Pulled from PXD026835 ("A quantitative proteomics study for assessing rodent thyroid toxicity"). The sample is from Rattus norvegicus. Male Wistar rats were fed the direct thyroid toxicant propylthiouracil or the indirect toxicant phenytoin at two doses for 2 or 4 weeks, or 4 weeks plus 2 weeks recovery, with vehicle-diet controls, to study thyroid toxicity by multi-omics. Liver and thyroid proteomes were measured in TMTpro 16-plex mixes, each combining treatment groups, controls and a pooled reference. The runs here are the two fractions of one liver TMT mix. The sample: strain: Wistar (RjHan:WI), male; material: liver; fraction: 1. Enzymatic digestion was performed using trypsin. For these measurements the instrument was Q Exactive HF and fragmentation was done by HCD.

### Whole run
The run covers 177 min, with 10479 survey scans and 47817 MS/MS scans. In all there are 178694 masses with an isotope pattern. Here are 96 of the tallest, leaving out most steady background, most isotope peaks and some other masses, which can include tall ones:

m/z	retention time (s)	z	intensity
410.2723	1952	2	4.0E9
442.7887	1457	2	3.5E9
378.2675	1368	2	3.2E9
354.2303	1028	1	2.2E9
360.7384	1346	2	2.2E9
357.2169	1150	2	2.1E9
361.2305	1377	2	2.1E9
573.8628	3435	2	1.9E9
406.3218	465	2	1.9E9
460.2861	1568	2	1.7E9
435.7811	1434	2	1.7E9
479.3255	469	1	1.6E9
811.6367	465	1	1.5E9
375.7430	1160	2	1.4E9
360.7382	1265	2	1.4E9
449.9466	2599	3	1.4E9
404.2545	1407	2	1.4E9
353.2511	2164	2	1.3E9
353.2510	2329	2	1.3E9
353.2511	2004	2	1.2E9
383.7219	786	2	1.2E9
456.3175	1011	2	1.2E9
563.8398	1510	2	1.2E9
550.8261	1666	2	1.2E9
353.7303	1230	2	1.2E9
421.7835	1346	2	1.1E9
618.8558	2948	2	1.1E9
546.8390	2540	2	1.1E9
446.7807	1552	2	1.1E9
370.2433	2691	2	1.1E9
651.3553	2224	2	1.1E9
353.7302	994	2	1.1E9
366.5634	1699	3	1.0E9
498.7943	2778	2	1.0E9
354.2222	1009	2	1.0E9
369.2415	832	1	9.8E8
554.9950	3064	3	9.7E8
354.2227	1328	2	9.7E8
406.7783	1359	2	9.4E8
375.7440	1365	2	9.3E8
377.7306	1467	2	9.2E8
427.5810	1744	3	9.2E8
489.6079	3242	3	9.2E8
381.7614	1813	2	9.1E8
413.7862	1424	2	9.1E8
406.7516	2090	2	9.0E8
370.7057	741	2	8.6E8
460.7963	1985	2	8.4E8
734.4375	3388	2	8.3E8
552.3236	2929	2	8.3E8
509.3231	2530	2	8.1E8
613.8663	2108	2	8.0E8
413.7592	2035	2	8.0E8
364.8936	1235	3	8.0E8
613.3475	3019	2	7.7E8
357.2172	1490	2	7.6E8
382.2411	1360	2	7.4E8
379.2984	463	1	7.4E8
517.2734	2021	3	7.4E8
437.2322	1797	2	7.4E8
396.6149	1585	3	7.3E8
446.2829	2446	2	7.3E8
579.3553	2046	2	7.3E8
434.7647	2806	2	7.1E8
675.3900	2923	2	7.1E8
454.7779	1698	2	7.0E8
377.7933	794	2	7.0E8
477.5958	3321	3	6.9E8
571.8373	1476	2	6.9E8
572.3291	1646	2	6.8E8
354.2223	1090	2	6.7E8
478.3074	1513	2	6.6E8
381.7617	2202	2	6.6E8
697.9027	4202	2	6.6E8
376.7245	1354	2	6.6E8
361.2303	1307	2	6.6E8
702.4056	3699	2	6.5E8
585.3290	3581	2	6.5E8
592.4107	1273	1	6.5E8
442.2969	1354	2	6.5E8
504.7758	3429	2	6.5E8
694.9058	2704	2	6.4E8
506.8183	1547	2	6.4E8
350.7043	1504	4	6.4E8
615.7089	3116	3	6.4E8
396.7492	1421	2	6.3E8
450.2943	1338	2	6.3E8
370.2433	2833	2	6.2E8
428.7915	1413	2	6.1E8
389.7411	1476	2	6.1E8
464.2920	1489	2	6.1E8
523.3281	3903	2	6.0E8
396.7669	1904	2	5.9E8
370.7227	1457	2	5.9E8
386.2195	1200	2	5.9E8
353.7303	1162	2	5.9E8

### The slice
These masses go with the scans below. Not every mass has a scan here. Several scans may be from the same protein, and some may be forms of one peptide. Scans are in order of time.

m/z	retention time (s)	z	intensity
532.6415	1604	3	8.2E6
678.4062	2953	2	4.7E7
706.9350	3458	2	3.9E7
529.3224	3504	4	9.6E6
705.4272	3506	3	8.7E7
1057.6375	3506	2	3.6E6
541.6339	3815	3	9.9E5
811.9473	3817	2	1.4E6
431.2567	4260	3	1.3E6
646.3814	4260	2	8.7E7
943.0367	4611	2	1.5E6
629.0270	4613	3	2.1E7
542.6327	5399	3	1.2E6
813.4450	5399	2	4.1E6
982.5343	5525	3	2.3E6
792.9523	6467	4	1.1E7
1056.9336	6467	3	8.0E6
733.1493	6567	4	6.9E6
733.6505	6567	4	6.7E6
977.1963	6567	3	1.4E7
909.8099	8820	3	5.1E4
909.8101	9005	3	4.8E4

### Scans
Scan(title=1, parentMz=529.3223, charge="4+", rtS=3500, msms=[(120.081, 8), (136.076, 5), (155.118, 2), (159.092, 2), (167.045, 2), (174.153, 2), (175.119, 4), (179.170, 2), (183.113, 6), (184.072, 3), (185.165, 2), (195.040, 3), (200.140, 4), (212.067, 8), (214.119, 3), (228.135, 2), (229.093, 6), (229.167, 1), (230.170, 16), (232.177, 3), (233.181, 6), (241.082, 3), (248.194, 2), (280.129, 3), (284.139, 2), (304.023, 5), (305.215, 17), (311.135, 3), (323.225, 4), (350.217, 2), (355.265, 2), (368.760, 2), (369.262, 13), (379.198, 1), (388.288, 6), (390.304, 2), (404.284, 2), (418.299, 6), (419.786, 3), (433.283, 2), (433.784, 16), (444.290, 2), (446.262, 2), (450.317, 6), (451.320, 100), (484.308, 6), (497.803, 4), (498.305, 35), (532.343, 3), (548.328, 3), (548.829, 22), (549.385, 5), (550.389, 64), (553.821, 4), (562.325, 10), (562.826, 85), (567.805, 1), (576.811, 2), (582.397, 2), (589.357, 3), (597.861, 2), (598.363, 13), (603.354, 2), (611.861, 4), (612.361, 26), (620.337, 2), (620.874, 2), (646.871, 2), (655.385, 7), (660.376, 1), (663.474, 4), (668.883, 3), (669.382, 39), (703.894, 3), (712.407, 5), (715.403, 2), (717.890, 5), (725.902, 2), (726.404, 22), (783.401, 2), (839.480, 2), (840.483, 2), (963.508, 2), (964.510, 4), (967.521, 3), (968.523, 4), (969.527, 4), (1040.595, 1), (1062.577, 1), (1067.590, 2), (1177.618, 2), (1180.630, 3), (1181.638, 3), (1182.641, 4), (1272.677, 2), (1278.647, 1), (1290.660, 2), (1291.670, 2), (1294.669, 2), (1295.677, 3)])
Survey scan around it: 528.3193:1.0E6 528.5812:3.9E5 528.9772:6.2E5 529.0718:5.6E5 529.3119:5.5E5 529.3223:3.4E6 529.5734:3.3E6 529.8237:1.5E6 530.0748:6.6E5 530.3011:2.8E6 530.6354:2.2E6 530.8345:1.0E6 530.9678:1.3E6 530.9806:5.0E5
Candidate peptides:
1. (tmtpro)-K(tmtpro)EEEVNNLVK(tmtpro), probability 0.99
Protein: Peroxisomal trans-2-enoyl-CoA reductase (Pecr, Q9WVK3)
Fragment ions:
200.14: int NL-CO
214.12: int VN
228.14: int NL
229.09: int NN
305.22: tag ion
369.26: b1^2+
433.78: b2^2+
451.32: y1
498.31: b3^2+
550.39: y2
553.82: b4-H2O^2+
562.83: b4^2+
603.35: b5-H2O^2+
612.36: b5^2+
660.38: b6-H2O^2+
663.47: y3
669.38: b6^2+
717.89: b7-NH3^2+
726.40: b7^2+

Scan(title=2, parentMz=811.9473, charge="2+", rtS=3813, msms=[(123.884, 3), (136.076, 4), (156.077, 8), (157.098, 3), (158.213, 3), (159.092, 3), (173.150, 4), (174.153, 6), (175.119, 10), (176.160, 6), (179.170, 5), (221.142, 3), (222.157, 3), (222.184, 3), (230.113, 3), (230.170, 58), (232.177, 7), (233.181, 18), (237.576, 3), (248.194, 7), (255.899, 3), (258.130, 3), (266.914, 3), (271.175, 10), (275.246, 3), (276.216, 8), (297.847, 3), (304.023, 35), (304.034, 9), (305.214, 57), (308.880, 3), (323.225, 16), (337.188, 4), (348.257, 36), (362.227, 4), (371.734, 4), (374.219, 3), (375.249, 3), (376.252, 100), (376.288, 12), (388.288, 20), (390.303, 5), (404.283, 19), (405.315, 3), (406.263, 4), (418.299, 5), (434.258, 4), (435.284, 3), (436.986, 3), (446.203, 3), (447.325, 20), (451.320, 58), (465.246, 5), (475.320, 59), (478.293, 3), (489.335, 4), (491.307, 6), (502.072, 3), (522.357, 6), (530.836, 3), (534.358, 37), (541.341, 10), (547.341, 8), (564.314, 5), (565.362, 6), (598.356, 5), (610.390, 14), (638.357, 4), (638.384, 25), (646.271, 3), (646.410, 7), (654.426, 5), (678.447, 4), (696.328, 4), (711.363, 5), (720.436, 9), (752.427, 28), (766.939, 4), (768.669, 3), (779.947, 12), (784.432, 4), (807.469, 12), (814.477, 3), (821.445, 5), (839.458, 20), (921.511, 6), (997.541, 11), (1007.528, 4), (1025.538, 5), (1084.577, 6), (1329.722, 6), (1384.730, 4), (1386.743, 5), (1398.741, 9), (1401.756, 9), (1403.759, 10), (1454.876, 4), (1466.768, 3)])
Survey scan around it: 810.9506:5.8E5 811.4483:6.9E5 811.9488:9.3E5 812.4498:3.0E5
Candidate peptides:
1. (tmtpro)-AVYNSWM(ox)K(tmtpro), probability 0.99
Protein: Peroxisomal trans-2-enoyl-CoA reductase (Pecr, Q9WVK3)
Fragment ions:
136.08: immonium Y
159.09: immonium W
305.21: tag ion
348.26: a1
376.25: b1
447.33: a2
451.32: y1
475.32: b2
534.36: y2-CH4SO
598.36: y2
610.39: a3
638.38: b3
720.44: y3-CH4SO
752.43: b4
779.95: precursor-CH4SO^2+
784.43: y3
807.47: y4-CH4SO
821.45: b5-H2O
839.46: b5
921.51: y5-CH4SO
997.54: a6
1007.53: b6-H2O
1025.54: b6
1084.58: y6-CH4SO

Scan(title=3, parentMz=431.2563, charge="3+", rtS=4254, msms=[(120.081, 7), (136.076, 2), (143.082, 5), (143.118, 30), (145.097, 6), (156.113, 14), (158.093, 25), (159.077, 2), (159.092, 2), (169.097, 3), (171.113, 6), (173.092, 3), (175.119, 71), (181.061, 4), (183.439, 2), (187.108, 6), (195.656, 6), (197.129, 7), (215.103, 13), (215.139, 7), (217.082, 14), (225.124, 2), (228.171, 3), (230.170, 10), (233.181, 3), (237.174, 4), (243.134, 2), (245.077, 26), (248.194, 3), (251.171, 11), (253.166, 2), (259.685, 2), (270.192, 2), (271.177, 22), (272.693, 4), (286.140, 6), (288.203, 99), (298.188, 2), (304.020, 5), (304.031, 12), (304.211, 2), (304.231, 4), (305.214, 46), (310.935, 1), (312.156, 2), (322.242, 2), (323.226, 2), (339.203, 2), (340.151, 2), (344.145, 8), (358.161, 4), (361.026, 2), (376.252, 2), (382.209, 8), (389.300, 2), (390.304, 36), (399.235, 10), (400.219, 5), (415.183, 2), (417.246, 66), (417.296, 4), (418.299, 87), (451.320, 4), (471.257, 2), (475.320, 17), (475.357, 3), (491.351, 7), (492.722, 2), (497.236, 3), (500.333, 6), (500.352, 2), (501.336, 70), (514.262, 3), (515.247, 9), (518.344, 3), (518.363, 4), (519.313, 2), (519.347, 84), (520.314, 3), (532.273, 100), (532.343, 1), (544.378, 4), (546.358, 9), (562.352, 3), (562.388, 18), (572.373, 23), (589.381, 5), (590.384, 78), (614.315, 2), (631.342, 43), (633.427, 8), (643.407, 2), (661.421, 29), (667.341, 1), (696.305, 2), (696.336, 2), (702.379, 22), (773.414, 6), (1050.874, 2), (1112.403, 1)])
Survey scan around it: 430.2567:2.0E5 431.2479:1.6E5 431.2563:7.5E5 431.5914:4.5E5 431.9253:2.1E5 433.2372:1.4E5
Candidate peptides:
1. (tmtpro)-LTAAVDELR, probability 0.99
Protein: Peroxisomal trans-2-enoyl-CoA reductase (Pecr, Q9WVK3)
Fragment ions:
143.08: int AA
143.12: int AV-CO
145.10: int TA-CO
158.09: y1-NH3
171.11: int AV
173.09: int TA
175.12: y1
187.11: int VD-CO
215.10: int VD
215.14: int EL-CO
217.08: int DE-CO
225.12: int EL-H2O
243.13: int EL
245.08: int DE
270.19: y2-H2O
271.18: y2-NH3
286.14: int AVD
288.20: y2
305.21: tag ion
340.15: int DEL-H2O
344.15: int VDE
358.16: int DEL
390.30: a1
399.24: y3-H2O
400.22: y3-NH3
415.18: int AVDE
417.25: y3
418.30: b1
491.35: a2
501.34: b2-H2O
514.26: y4-H2O
515.25: y4-NH3
519.35: b2
532.27: y4
562.39: a3
572.37: b3-H2O
590.38: b3
614.32: y5-NH3
631.34: y5
633.43: a4
643.41: b4-H2O
661.42: b4
702.38: y6
773.41: y7

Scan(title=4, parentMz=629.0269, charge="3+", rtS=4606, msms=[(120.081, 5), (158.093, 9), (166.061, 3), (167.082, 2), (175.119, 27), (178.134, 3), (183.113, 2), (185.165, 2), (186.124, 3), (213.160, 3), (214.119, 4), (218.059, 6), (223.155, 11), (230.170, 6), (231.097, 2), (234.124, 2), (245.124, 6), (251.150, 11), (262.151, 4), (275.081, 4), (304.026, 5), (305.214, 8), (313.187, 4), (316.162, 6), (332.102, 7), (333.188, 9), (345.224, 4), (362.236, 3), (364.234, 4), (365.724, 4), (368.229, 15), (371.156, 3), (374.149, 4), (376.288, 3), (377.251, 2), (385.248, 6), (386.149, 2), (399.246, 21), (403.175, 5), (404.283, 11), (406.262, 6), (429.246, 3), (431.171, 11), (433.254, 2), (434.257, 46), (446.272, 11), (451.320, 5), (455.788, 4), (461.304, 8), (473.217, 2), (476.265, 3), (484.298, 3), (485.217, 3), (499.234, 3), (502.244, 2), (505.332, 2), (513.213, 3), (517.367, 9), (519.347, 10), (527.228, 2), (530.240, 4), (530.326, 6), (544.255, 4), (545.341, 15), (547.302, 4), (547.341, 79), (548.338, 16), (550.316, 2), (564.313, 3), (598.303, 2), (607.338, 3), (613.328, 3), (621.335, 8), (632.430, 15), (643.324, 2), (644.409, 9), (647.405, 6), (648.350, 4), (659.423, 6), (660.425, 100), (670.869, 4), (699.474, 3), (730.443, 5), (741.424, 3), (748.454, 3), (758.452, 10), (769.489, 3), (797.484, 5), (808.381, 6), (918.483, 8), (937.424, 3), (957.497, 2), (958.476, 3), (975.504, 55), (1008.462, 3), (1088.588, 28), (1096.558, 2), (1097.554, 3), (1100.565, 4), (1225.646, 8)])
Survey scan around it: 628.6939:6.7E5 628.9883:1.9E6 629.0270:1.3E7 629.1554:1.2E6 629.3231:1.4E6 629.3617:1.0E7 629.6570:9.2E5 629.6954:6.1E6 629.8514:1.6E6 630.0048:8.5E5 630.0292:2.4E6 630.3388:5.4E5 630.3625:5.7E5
Candidate peptides:
1. (tmtpro)-ELLHLGC(cam)NVVIASR, probability 0.99
Protein: Peroxisomal trans-2-enoyl-CoA reductase (Pecr, Q9WVK3)
Fragment ions:
158.09: y1-NH3
175.12: y1
185.17: int VI-CO
186.12: int NV-CO
213.16: int VI
214.12: int NV
218.06: int GC(cam)
223.16: int LH-CO
245.12: y2-NH3
251.15: int LH
262.15: y2
275.08: int C(cam)N
305.21: tag ion
313.19: int NVV
316.16: y3-NH3
332.10: int GC(cam)N
333.19: y3
364.23: int LLH
374.15: int C(cam)NV
399.25: b4^2+
406.26: a1
429.25: y4-NH3
431.17: int GC(cam)NV
434.26: b1
446.27: y4
455.79: b5^2+
473.22: int C(cam)NVV
484.30: b6^2+
519.35: a2
545.34: y5
547.34: b2
564.31: b7^2+
613.33: y11^2+
621.34: b8^2+
632.43: a3
644.41: y6
660.43: b3
670.87: b9^2+
741.42: y7-NH3
758.45: y7
769.49: a4
797.48: b4
918.48: y8
957.50: y9-H2O
958.48: y9-NH3
975.50: y9
1088.59: y10
1225.65: y11

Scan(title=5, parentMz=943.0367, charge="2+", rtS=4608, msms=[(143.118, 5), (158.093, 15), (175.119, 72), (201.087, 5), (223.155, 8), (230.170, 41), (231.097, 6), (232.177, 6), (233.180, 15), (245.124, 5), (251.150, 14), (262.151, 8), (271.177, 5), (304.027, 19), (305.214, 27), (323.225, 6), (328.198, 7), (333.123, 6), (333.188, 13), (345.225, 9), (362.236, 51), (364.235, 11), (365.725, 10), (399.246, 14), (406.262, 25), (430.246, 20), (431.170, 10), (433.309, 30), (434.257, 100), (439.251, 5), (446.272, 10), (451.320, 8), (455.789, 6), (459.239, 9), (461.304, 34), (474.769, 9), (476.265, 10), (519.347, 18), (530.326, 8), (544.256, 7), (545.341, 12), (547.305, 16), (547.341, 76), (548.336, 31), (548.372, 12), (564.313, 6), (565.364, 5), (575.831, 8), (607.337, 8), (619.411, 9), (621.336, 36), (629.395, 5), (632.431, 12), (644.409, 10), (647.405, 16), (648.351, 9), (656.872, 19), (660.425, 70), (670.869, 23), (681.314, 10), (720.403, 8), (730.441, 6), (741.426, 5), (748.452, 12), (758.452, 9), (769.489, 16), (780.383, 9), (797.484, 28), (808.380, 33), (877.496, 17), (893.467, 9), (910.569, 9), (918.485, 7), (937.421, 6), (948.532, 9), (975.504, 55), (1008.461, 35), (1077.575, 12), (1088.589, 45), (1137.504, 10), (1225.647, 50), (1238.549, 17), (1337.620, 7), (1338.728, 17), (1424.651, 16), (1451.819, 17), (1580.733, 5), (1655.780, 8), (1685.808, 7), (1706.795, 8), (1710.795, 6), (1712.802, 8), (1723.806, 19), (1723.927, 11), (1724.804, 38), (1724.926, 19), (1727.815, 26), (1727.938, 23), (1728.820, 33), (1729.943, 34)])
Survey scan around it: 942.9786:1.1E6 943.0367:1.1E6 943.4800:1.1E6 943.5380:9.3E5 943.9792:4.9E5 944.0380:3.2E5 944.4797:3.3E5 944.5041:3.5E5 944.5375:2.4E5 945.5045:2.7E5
Same neutral mass as scan 4, in a different charge state and at about the same time. The peaks in common include that scan's y4, y5, y6, y7, y8, y9, y10 and y11.
Candidate peptides:
1. (tmtpro)-ELLHLGC(cam)NVVIASR, probability 0.99
Protein: Peroxisomal trans-2-enoyl-CoA reductase (Pecr, Q9WVK3)
Fragment ions:
158.09: y1-NH3
175.12: y1
223.16: int LH-CO
245.12: y2-NH3
251.15: int LH
262.15: y2
305.21: tag ion
333.19: y3
364.24: int LLH
406.26: a1
431.17: int GC(cam)NV
434.26: b1
446.27: y4
519.35: a2
545.34: y5
547.34: b2
564.31: b7^2+
621.34: b8^2+
632.43: a3
644.41: y6
660.43: b3
670.87: b9^2+
720.40: b10^2+
741.43: y7-NH3
758.45: y7
769.49: a4
797.48: b4
910.57: b5
918.49: y8
975.50: y9
1088.59: y10
1225.65: y11
1338.73: y12
1451.82: y13
Further peaks fit a co-eluting peptide: (tmtpro)-GVSVTEAEC(cam)TAMGLR (2+), giving y3 345.23, b2 461.30, y4 476.27, y5 547.31, b3 548.34, b4 647.41, y6 648.35, b5 748.45, y7 808.38, b6 877.50, y8 937.42, b7 948.53, y9 1008.46, b8 1077.58, y10 1137.50, y11 1238.55, y12 1337.62, y13 1424.65

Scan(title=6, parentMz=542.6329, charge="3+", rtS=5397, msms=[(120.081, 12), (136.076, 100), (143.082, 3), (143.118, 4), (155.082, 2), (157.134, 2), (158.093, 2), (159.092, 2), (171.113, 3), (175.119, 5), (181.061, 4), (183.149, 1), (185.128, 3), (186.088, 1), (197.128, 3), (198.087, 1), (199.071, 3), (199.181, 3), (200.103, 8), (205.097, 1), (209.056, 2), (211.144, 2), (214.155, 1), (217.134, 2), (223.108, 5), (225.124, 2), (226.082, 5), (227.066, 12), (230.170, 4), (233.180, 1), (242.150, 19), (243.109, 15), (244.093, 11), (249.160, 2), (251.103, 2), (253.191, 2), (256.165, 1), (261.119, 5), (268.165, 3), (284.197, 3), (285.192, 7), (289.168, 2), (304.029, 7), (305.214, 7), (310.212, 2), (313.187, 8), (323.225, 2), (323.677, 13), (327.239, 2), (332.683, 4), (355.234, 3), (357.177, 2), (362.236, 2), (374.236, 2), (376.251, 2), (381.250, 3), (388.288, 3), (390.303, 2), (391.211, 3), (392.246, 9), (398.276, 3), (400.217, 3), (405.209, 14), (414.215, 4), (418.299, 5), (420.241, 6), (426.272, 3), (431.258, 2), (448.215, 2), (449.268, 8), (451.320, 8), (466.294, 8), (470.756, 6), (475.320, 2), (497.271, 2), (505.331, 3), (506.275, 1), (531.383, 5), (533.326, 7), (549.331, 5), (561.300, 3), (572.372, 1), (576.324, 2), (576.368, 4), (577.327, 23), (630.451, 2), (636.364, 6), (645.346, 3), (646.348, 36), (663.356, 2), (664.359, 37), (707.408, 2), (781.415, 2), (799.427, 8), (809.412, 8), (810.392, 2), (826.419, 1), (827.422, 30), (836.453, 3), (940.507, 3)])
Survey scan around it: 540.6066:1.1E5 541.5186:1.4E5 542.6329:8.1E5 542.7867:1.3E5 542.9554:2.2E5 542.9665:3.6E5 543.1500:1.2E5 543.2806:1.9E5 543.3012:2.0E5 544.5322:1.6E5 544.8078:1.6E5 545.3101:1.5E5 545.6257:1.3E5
Candidate peptides:
1. (tmtpro)-SGQSYLAAGLLQN, probability 0.99
Protein: Peroxisomal trans-2-enoyl-CoA reductase (Pecr, Q9WVK3)
Fragment ions:
136.08: immonium Y
143.08: int AA
143.12: int GL-CO
157.13: int LA-CO
158.09: int GQ-CO
171.11: int GL
185.13: int LA
186.09: int GQ
200.10: int AAG
214.16: int LQ-CO
223.11: int SY-CO
242.15: int LQ
243.11: y2-H2O
244.09: y2-NH3
251.10: int SY
256.17: int LAA
261.12: y2
284.20: int GLL
305.21: tag ion
313.19: int LAAG
355.23: int LLQ
357.18: y3-NH3
392.25: b1
431.26: b2-H2O
449.27: b2
549.33: a3
577.33: b3
636.36: a4
646.35: b4-H2O
664.36: b4
799.43: a5
809.41: b5-H2O
810.39: b5-NH3
827.42: b5
940.51: b6

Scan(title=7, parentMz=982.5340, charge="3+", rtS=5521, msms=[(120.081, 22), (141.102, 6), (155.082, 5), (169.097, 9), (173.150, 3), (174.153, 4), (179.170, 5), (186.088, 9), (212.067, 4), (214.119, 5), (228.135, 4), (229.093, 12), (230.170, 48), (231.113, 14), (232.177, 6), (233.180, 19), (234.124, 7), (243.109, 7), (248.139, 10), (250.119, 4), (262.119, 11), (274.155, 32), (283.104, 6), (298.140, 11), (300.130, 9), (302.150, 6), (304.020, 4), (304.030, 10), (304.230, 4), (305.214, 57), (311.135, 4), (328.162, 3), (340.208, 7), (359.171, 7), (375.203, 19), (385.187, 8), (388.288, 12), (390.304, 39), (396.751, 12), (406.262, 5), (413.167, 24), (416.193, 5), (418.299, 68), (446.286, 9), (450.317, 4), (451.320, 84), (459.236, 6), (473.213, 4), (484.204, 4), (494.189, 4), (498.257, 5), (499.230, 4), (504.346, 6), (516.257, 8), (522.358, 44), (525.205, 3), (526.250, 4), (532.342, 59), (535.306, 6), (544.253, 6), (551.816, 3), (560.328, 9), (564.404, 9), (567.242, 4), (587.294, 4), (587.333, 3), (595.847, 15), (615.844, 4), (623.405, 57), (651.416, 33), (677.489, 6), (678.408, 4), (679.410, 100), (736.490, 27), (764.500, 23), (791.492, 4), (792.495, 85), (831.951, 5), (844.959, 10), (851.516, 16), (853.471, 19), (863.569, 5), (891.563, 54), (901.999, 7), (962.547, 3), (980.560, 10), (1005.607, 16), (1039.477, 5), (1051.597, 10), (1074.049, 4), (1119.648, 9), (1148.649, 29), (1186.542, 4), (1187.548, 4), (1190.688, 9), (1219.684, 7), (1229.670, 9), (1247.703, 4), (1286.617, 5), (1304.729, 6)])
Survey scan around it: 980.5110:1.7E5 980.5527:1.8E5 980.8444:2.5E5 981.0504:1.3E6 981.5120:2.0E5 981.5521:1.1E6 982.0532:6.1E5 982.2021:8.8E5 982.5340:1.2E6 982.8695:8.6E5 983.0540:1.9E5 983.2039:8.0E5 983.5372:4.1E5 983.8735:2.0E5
Candidate peptides:
1. (tmtpro)-INFLVNNAGGQFM(ox)APAEDITAK(tmtpro), probability 0.90
Protein: Peroxisomal trans-2-enoyl-CoA reductase (Pecr, Q9WVK3)
Fragment ions:
120.08: immonium F
141.10: int AP-CO
169.10: int AP
186.09: int NA
214.12: int VN
229.09: int NN
234.12: int NF-CO
243.11: int NAG
262.12: int NF
298.14: int PAE
300.13: int NNA
305.21: tag ion
328.16: int VNN
375.20: int NFL
390.30: a1
413.17: int PAED
418.30: b1
451.32: y1
504.35: a2
522.36: y2
526.25: int PAEDI
532.34: b2
623.41: y3
651.42: a3
679.41: b3
736.49: y4
764.50: a4
792.50: b4
851.52: y5
863.57: a5
891.56: b5
962.55: y6-H2O
980.56: y6
1005.61: b6
1051.60: y7
1119.65: b7
1148.65: y8
1190.69: b8
1219.68: y9
1247.70: b9
1304.73: b10

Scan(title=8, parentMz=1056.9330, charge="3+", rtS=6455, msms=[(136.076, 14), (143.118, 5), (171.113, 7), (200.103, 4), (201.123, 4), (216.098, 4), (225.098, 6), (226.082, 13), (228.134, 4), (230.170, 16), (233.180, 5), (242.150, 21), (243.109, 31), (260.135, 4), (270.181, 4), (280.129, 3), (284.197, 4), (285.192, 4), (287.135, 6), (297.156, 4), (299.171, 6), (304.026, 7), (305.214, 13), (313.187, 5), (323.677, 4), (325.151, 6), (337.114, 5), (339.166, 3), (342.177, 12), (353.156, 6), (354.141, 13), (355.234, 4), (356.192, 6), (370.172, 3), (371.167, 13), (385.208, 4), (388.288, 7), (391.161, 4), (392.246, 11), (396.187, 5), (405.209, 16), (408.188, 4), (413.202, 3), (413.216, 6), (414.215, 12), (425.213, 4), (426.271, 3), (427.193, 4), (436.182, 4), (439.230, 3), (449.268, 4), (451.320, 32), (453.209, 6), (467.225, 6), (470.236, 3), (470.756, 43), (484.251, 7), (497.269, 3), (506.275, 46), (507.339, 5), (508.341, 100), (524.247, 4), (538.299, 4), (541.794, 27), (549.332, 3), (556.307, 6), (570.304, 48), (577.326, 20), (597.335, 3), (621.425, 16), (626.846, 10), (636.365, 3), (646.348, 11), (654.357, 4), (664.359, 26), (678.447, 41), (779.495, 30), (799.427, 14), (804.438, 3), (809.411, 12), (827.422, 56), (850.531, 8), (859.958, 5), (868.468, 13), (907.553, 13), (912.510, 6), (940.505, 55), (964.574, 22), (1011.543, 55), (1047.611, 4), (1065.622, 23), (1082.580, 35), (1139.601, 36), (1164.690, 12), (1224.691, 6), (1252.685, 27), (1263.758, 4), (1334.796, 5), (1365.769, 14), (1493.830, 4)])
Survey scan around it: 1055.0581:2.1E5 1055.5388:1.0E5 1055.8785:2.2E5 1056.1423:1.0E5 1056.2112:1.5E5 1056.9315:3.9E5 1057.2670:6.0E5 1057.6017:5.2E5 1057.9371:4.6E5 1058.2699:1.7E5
Against scan 6, the neutral mass is about 1542.90 Da heavier. Recurring here: scan 6's b1, b2, b3, b4, b5 and b6.
Candidate peptides:
1. (tmtpro)-SGQSYLAAGLLQNQVAVVTGGATGIGK(tmtpro), probability 0.99
Protein: Peroxisomal trans-2-enoyl-CoA reductase (Pecr, Q9WVK3)
Fragment ions:
136.08: immonium Y
143.12: int GL-CO
171.11: int GL
200.10: int AAG
201.12: int VT
216.10: int QS
228.13: int QV
242.15: int LQ
243.11: int QN
270.18: int VAV
284.20: int GLL
287.14: int TGGA
299.17: int QVA
305.21: tag ion
313.19: int LAAG
342.18: int NQV
355.23: int LLQ
356.19: int LQN
371.17: int QNQ
392.25: b1
413.22: int NQVA
436.18: int GQSY
449.27: b2
451.32: y1
470.24: int QNQV
484.25: int LQNQ
508.34: y2
549.33: a3
577.33: b3
621.43: y3
636.37: a4
646.35: b4-H2O
664.36: b4
678.45: y4
779.50: y5
799.43: a5
809.41: b5-H2O
827.42: b5
850.53: y6
907.55: y7
912.51: a6
940.51: b6
964.57: y8
1011.54: b7
1047.61: y9-H2O
1065.62: y9
1082.58: b8
1139.60: b9
1164.69: y10
1224.69: a10
1252.69: b10
1263.76: y11
1334.80: y12
1365.77: b11
1493.83: b12

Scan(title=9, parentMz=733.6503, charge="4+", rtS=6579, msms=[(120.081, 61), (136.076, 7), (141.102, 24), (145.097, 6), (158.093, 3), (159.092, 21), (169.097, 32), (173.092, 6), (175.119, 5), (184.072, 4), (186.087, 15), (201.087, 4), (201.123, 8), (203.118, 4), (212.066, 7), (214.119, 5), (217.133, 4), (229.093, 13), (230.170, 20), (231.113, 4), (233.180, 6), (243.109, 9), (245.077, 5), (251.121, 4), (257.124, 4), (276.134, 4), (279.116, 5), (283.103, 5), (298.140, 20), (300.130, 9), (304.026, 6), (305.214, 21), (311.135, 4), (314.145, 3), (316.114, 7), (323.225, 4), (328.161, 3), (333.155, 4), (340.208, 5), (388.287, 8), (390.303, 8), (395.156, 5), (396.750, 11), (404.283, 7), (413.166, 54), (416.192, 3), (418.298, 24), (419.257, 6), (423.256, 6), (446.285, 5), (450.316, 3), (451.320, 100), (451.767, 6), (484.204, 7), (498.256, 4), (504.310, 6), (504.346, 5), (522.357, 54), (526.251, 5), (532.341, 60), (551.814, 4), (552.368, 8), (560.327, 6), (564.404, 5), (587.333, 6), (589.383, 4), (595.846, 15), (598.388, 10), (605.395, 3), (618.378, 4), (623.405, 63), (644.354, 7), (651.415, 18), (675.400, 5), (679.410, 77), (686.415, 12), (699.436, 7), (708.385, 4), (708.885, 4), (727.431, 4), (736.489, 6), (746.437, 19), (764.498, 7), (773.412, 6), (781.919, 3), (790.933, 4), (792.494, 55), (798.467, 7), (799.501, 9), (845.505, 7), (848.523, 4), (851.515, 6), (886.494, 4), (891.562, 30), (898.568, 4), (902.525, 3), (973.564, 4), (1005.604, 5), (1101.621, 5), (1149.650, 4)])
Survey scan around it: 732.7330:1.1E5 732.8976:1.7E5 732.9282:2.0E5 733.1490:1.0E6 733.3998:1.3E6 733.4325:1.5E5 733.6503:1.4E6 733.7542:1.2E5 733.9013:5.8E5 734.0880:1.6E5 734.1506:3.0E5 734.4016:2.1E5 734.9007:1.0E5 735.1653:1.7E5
Candidate peptides:
1. (tmtpro)-INFLVNNAGGQFMAPAEDITAK(tmtpro) as its M+2 isotope, probability 0.98
Protein: Peroxisomal trans-2-enoyl-CoA reductase (Pecr, Q9WVK3)
Fragment ions:
120.08: immonium F
141.10: int AP-CO
145.10: int TA-CO
158.09: int NA-CO
169.10: int AP
173.09: int TA
186.09: int NA
201.09: int AE
214.12: int VN
229.09: int NN
243.11: int NAG
245.08: int ED
251.12: int FM-CO
276.13: int QF
279.12: int FM
298.14: int PAE
300.13: int NNA
305.21: tag ion
314.15: int AGGQ
316.11: int AED
328.16: int VNN
333.16: int GQF
390.30: a1
413.17: int PAED
418.30: b1
451.32: y1
504.35: a2
522.36: y2
526.25: int PAEDI
532.34: b2
605.40: y3-H2O
623.41: y3
651.42: a3
679.41: b3
736.49: y4
764.50: a4
792.49: b4
851.52: y5
891.56: b5
1005.60: b6

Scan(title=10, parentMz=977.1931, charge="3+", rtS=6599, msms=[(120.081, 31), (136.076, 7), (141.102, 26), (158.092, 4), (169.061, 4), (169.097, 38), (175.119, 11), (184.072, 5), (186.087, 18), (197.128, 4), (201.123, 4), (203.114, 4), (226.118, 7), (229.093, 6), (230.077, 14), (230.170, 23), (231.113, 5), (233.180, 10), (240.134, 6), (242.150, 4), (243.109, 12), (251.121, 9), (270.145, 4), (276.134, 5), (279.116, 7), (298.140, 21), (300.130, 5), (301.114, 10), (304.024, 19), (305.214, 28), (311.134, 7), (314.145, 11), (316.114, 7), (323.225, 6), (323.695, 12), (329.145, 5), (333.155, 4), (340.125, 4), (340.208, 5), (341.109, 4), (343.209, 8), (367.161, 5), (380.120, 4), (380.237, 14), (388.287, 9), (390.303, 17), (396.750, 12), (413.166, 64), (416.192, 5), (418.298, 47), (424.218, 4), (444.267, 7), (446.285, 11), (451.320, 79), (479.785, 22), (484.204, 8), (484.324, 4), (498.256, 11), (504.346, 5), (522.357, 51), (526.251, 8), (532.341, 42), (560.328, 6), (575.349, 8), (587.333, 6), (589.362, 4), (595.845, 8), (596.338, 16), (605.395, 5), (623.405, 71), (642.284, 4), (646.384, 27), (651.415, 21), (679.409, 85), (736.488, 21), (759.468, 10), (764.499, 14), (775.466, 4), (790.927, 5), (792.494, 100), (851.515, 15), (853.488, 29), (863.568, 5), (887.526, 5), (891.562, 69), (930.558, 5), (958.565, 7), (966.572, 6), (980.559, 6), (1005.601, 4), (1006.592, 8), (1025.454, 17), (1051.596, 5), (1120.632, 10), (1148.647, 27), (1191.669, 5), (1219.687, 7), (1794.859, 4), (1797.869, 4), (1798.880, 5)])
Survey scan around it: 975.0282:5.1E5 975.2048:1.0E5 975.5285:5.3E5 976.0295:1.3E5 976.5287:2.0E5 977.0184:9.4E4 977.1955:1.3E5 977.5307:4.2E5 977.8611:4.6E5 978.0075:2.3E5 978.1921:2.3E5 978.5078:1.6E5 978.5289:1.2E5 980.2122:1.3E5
Relative to scan 7, the neutral mass is about 16.02 Da lighter. The peaks in common include scan 7's y2, y3, y4, y5, y6, y7, y8 and y9.
Candidate peptides:
1. (tmtpro)-INFLVNNAGGQFMAPAEDITAK(tmtpro), probability 0.99
Protein: Peroxisomal trans-2-enoyl-CoA reductase (Pecr, Q9WVK3)
Fragment ions:
120.08: immonium F
141.10: int AP-CO
158.09: int NA-CO
169.10: int AP
186.09: int NA
229.09: int NN
240.13: int APA
243.11: int NAG
251.12: int FM-CO
276.13: int QF
279.12: int FM
298.14: int PAE
300.13: int NNA
305.21: tag ion
314.15: int AGGQ
316.11: int AED
333.16: int GQF
390.30: a1
413.17: int PAED
418.30: b1
451.32: y1
504.35: a2
522.36: y2
526.25: int PAEDI
532.34: b2
605.40: y3-H2O
623.41: y3
651.42: a3
679.41: b3
736.49: y4
764.50: a4
775.47: b4-NH3
792.49: b4
851.52: y5
863.57: a5
891.56: b5
980.56: y6
1005.60: b6
1051.60: y7
1148.65: y8
1219.69: y9

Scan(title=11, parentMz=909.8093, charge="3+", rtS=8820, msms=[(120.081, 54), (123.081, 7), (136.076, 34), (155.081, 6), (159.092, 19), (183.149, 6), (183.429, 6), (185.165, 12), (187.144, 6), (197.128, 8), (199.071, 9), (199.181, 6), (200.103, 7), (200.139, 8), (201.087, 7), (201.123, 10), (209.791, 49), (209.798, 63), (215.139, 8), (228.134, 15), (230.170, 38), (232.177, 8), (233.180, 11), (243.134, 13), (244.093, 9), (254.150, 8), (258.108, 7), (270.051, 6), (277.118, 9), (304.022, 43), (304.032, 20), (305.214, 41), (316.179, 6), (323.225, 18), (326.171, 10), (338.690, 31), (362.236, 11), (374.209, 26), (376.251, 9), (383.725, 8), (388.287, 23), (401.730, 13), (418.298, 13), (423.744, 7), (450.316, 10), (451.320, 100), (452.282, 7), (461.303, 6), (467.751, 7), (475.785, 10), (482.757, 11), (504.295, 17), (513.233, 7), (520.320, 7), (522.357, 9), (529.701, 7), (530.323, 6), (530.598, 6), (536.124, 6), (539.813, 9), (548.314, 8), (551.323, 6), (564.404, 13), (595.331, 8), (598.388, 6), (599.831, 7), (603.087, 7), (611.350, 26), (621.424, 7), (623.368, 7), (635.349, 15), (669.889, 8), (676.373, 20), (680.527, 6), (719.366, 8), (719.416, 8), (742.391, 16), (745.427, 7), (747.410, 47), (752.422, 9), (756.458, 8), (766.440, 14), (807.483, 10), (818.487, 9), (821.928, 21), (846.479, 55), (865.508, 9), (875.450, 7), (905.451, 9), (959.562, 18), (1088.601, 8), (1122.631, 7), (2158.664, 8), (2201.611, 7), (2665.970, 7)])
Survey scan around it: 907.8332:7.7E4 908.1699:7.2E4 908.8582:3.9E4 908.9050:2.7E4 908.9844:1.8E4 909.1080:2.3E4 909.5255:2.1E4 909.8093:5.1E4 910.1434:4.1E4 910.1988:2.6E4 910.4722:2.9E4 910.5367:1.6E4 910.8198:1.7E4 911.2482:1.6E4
Candidate peptides:
1. (tmtpro)-GWQAVIETNLTGTFYMC(cam)K(tmtpro), probability 0.99
Protein: Peroxisomal trans-2-enoyl-CoA reductase (Pecr, Q9WVK3)
Fragment ions:
120.08: immonium F
136.08: immonium Y
159.09: immonium W
305.21: tag ion
362.24: b1
451.32: y1
520.32: a2
548.31: b2
611.35: y2
676.37: b3
719.42: a4
742.39: y3
747.41: b4
818.49: a5
846.48: b5
905.45: y4
959.56: b6
1088.60: b7

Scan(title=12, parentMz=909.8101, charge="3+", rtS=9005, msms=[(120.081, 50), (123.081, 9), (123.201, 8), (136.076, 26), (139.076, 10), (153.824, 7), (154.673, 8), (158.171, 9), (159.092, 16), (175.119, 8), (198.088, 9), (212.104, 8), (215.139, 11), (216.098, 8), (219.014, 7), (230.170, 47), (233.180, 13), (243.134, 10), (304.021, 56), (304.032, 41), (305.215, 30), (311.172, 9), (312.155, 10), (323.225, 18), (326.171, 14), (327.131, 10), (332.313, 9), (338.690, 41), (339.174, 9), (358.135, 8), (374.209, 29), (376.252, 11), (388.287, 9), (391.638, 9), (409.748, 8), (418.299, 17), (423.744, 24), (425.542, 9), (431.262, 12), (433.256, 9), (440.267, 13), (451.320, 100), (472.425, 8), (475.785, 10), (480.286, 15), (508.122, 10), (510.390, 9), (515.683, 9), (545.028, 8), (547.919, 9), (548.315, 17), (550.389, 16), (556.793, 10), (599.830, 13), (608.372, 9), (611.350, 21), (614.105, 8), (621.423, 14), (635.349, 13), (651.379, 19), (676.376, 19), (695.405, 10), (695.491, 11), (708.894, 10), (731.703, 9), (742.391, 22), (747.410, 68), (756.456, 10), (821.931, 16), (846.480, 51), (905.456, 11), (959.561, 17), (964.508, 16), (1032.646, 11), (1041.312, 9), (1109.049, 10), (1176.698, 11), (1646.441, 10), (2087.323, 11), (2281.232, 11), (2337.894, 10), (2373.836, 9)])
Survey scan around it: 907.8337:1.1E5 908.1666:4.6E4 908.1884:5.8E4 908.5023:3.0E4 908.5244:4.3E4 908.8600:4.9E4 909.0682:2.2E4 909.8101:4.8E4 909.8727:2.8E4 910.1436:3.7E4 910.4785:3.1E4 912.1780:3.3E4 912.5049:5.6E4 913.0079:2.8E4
Same precursor as scan 11, but 3 min later. Shared peaks include that scan's b3, b4, b5, b6, y1, y2, y3 and y4.
Candidate peptides:
1. (tmtpro)-GWQAVIETNLTGTFYMC(cam)K(tmtpro), probability 0.99
Protein: Peroxisomal trans-2-enoyl-CoA reductase (Pecr, Q9WVK3)
Fragment ions:
120.08: immonium F
136.08: immonium Y
159.09: immonium W
305.22: tag ion
451.32: y1
548.32: b2
611.35: y2
676.38: b3
742.39: y3
747.41: b4
846.48: b5
905.46: y4
959.56: b6

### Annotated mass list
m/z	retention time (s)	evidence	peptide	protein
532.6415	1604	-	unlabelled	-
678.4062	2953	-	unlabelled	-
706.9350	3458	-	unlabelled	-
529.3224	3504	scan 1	(tmtpro)-K(tmtpro)EEEVNNLVK(tmtpro)	Pecr
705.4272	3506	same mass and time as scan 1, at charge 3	(tmtpro)-K(tmtpro)EEEVNNLVK(tmtpro)	Pecr
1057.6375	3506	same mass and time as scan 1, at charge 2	(tmtpro)-K(tmtpro)EEEVNNLVK(tmtpro)	Pecr
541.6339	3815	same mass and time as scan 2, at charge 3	(tmtpro)-AVYNSWM(ox)K(tmtpro)	Pecr
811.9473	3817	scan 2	(tmtpro)-AVYNSWM(ox)K(tmtpro)	Pecr
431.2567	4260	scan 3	(tmtpro)-LTAAVDELR	Pecr
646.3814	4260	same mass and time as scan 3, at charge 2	(tmtpro)-LTAAVDELR	Pecr
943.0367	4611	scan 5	(tmtpro)-ELLHLGC(cam)NVVIASR	Pecr
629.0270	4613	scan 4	(tmtpro)-ELLHLGC(cam)NVVIASR	Pecr
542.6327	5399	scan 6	(tmtpro)-SGQSYLAAGLLQN	Pecr
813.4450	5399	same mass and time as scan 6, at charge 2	(tmtpro)-SGQSYLAAGLLQN	Pecr
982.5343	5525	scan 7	(tmtpro)-INFLVNNAGGQFM(ox)APAEDITAK(tmtpro)	Pecr
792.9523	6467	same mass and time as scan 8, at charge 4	(tmtpro)-SGQSYLAAGLLQNQVAVVTGGATGIGK(tmtpro)	Pecr
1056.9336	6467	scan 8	(tmtpro)-SGQSYLAAGLLQNQVAVVTGGATGIGK(tmtpro)	Pecr
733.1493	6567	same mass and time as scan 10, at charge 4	(tmtpro)-INFLVNNAGGQFMAPAEDITAK(tmtpro)	Pecr
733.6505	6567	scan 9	(tmtpro)-INFLVNNAGGQFMAPAEDITAK(tmtpro) as its M+2 isotope	Pecr
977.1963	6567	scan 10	(tmtpro)-INFLVNNAGGQFMAPAEDITAK(tmtpro)	Pecr
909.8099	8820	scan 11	(tmtpro)-GWQAVIETNLTGTFYMC(cam)K(tmtpro)	Pecr
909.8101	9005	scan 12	(tmtpro)-GWQAVIETNLTGTFYMC(cam)K(tmtpro)	Pecr

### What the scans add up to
- Scans 1, 2, 3, 4, 5, 6, 7, 8, 9, 10, 11 and 12: 8 peptides of Peroxisomal trans-2-enoyl-CoA reductase (Pecr, Q9WVK3). These scans cover residues 6-32, 37-50, 55-63, 83-92 and 101-148 of its 303 residues.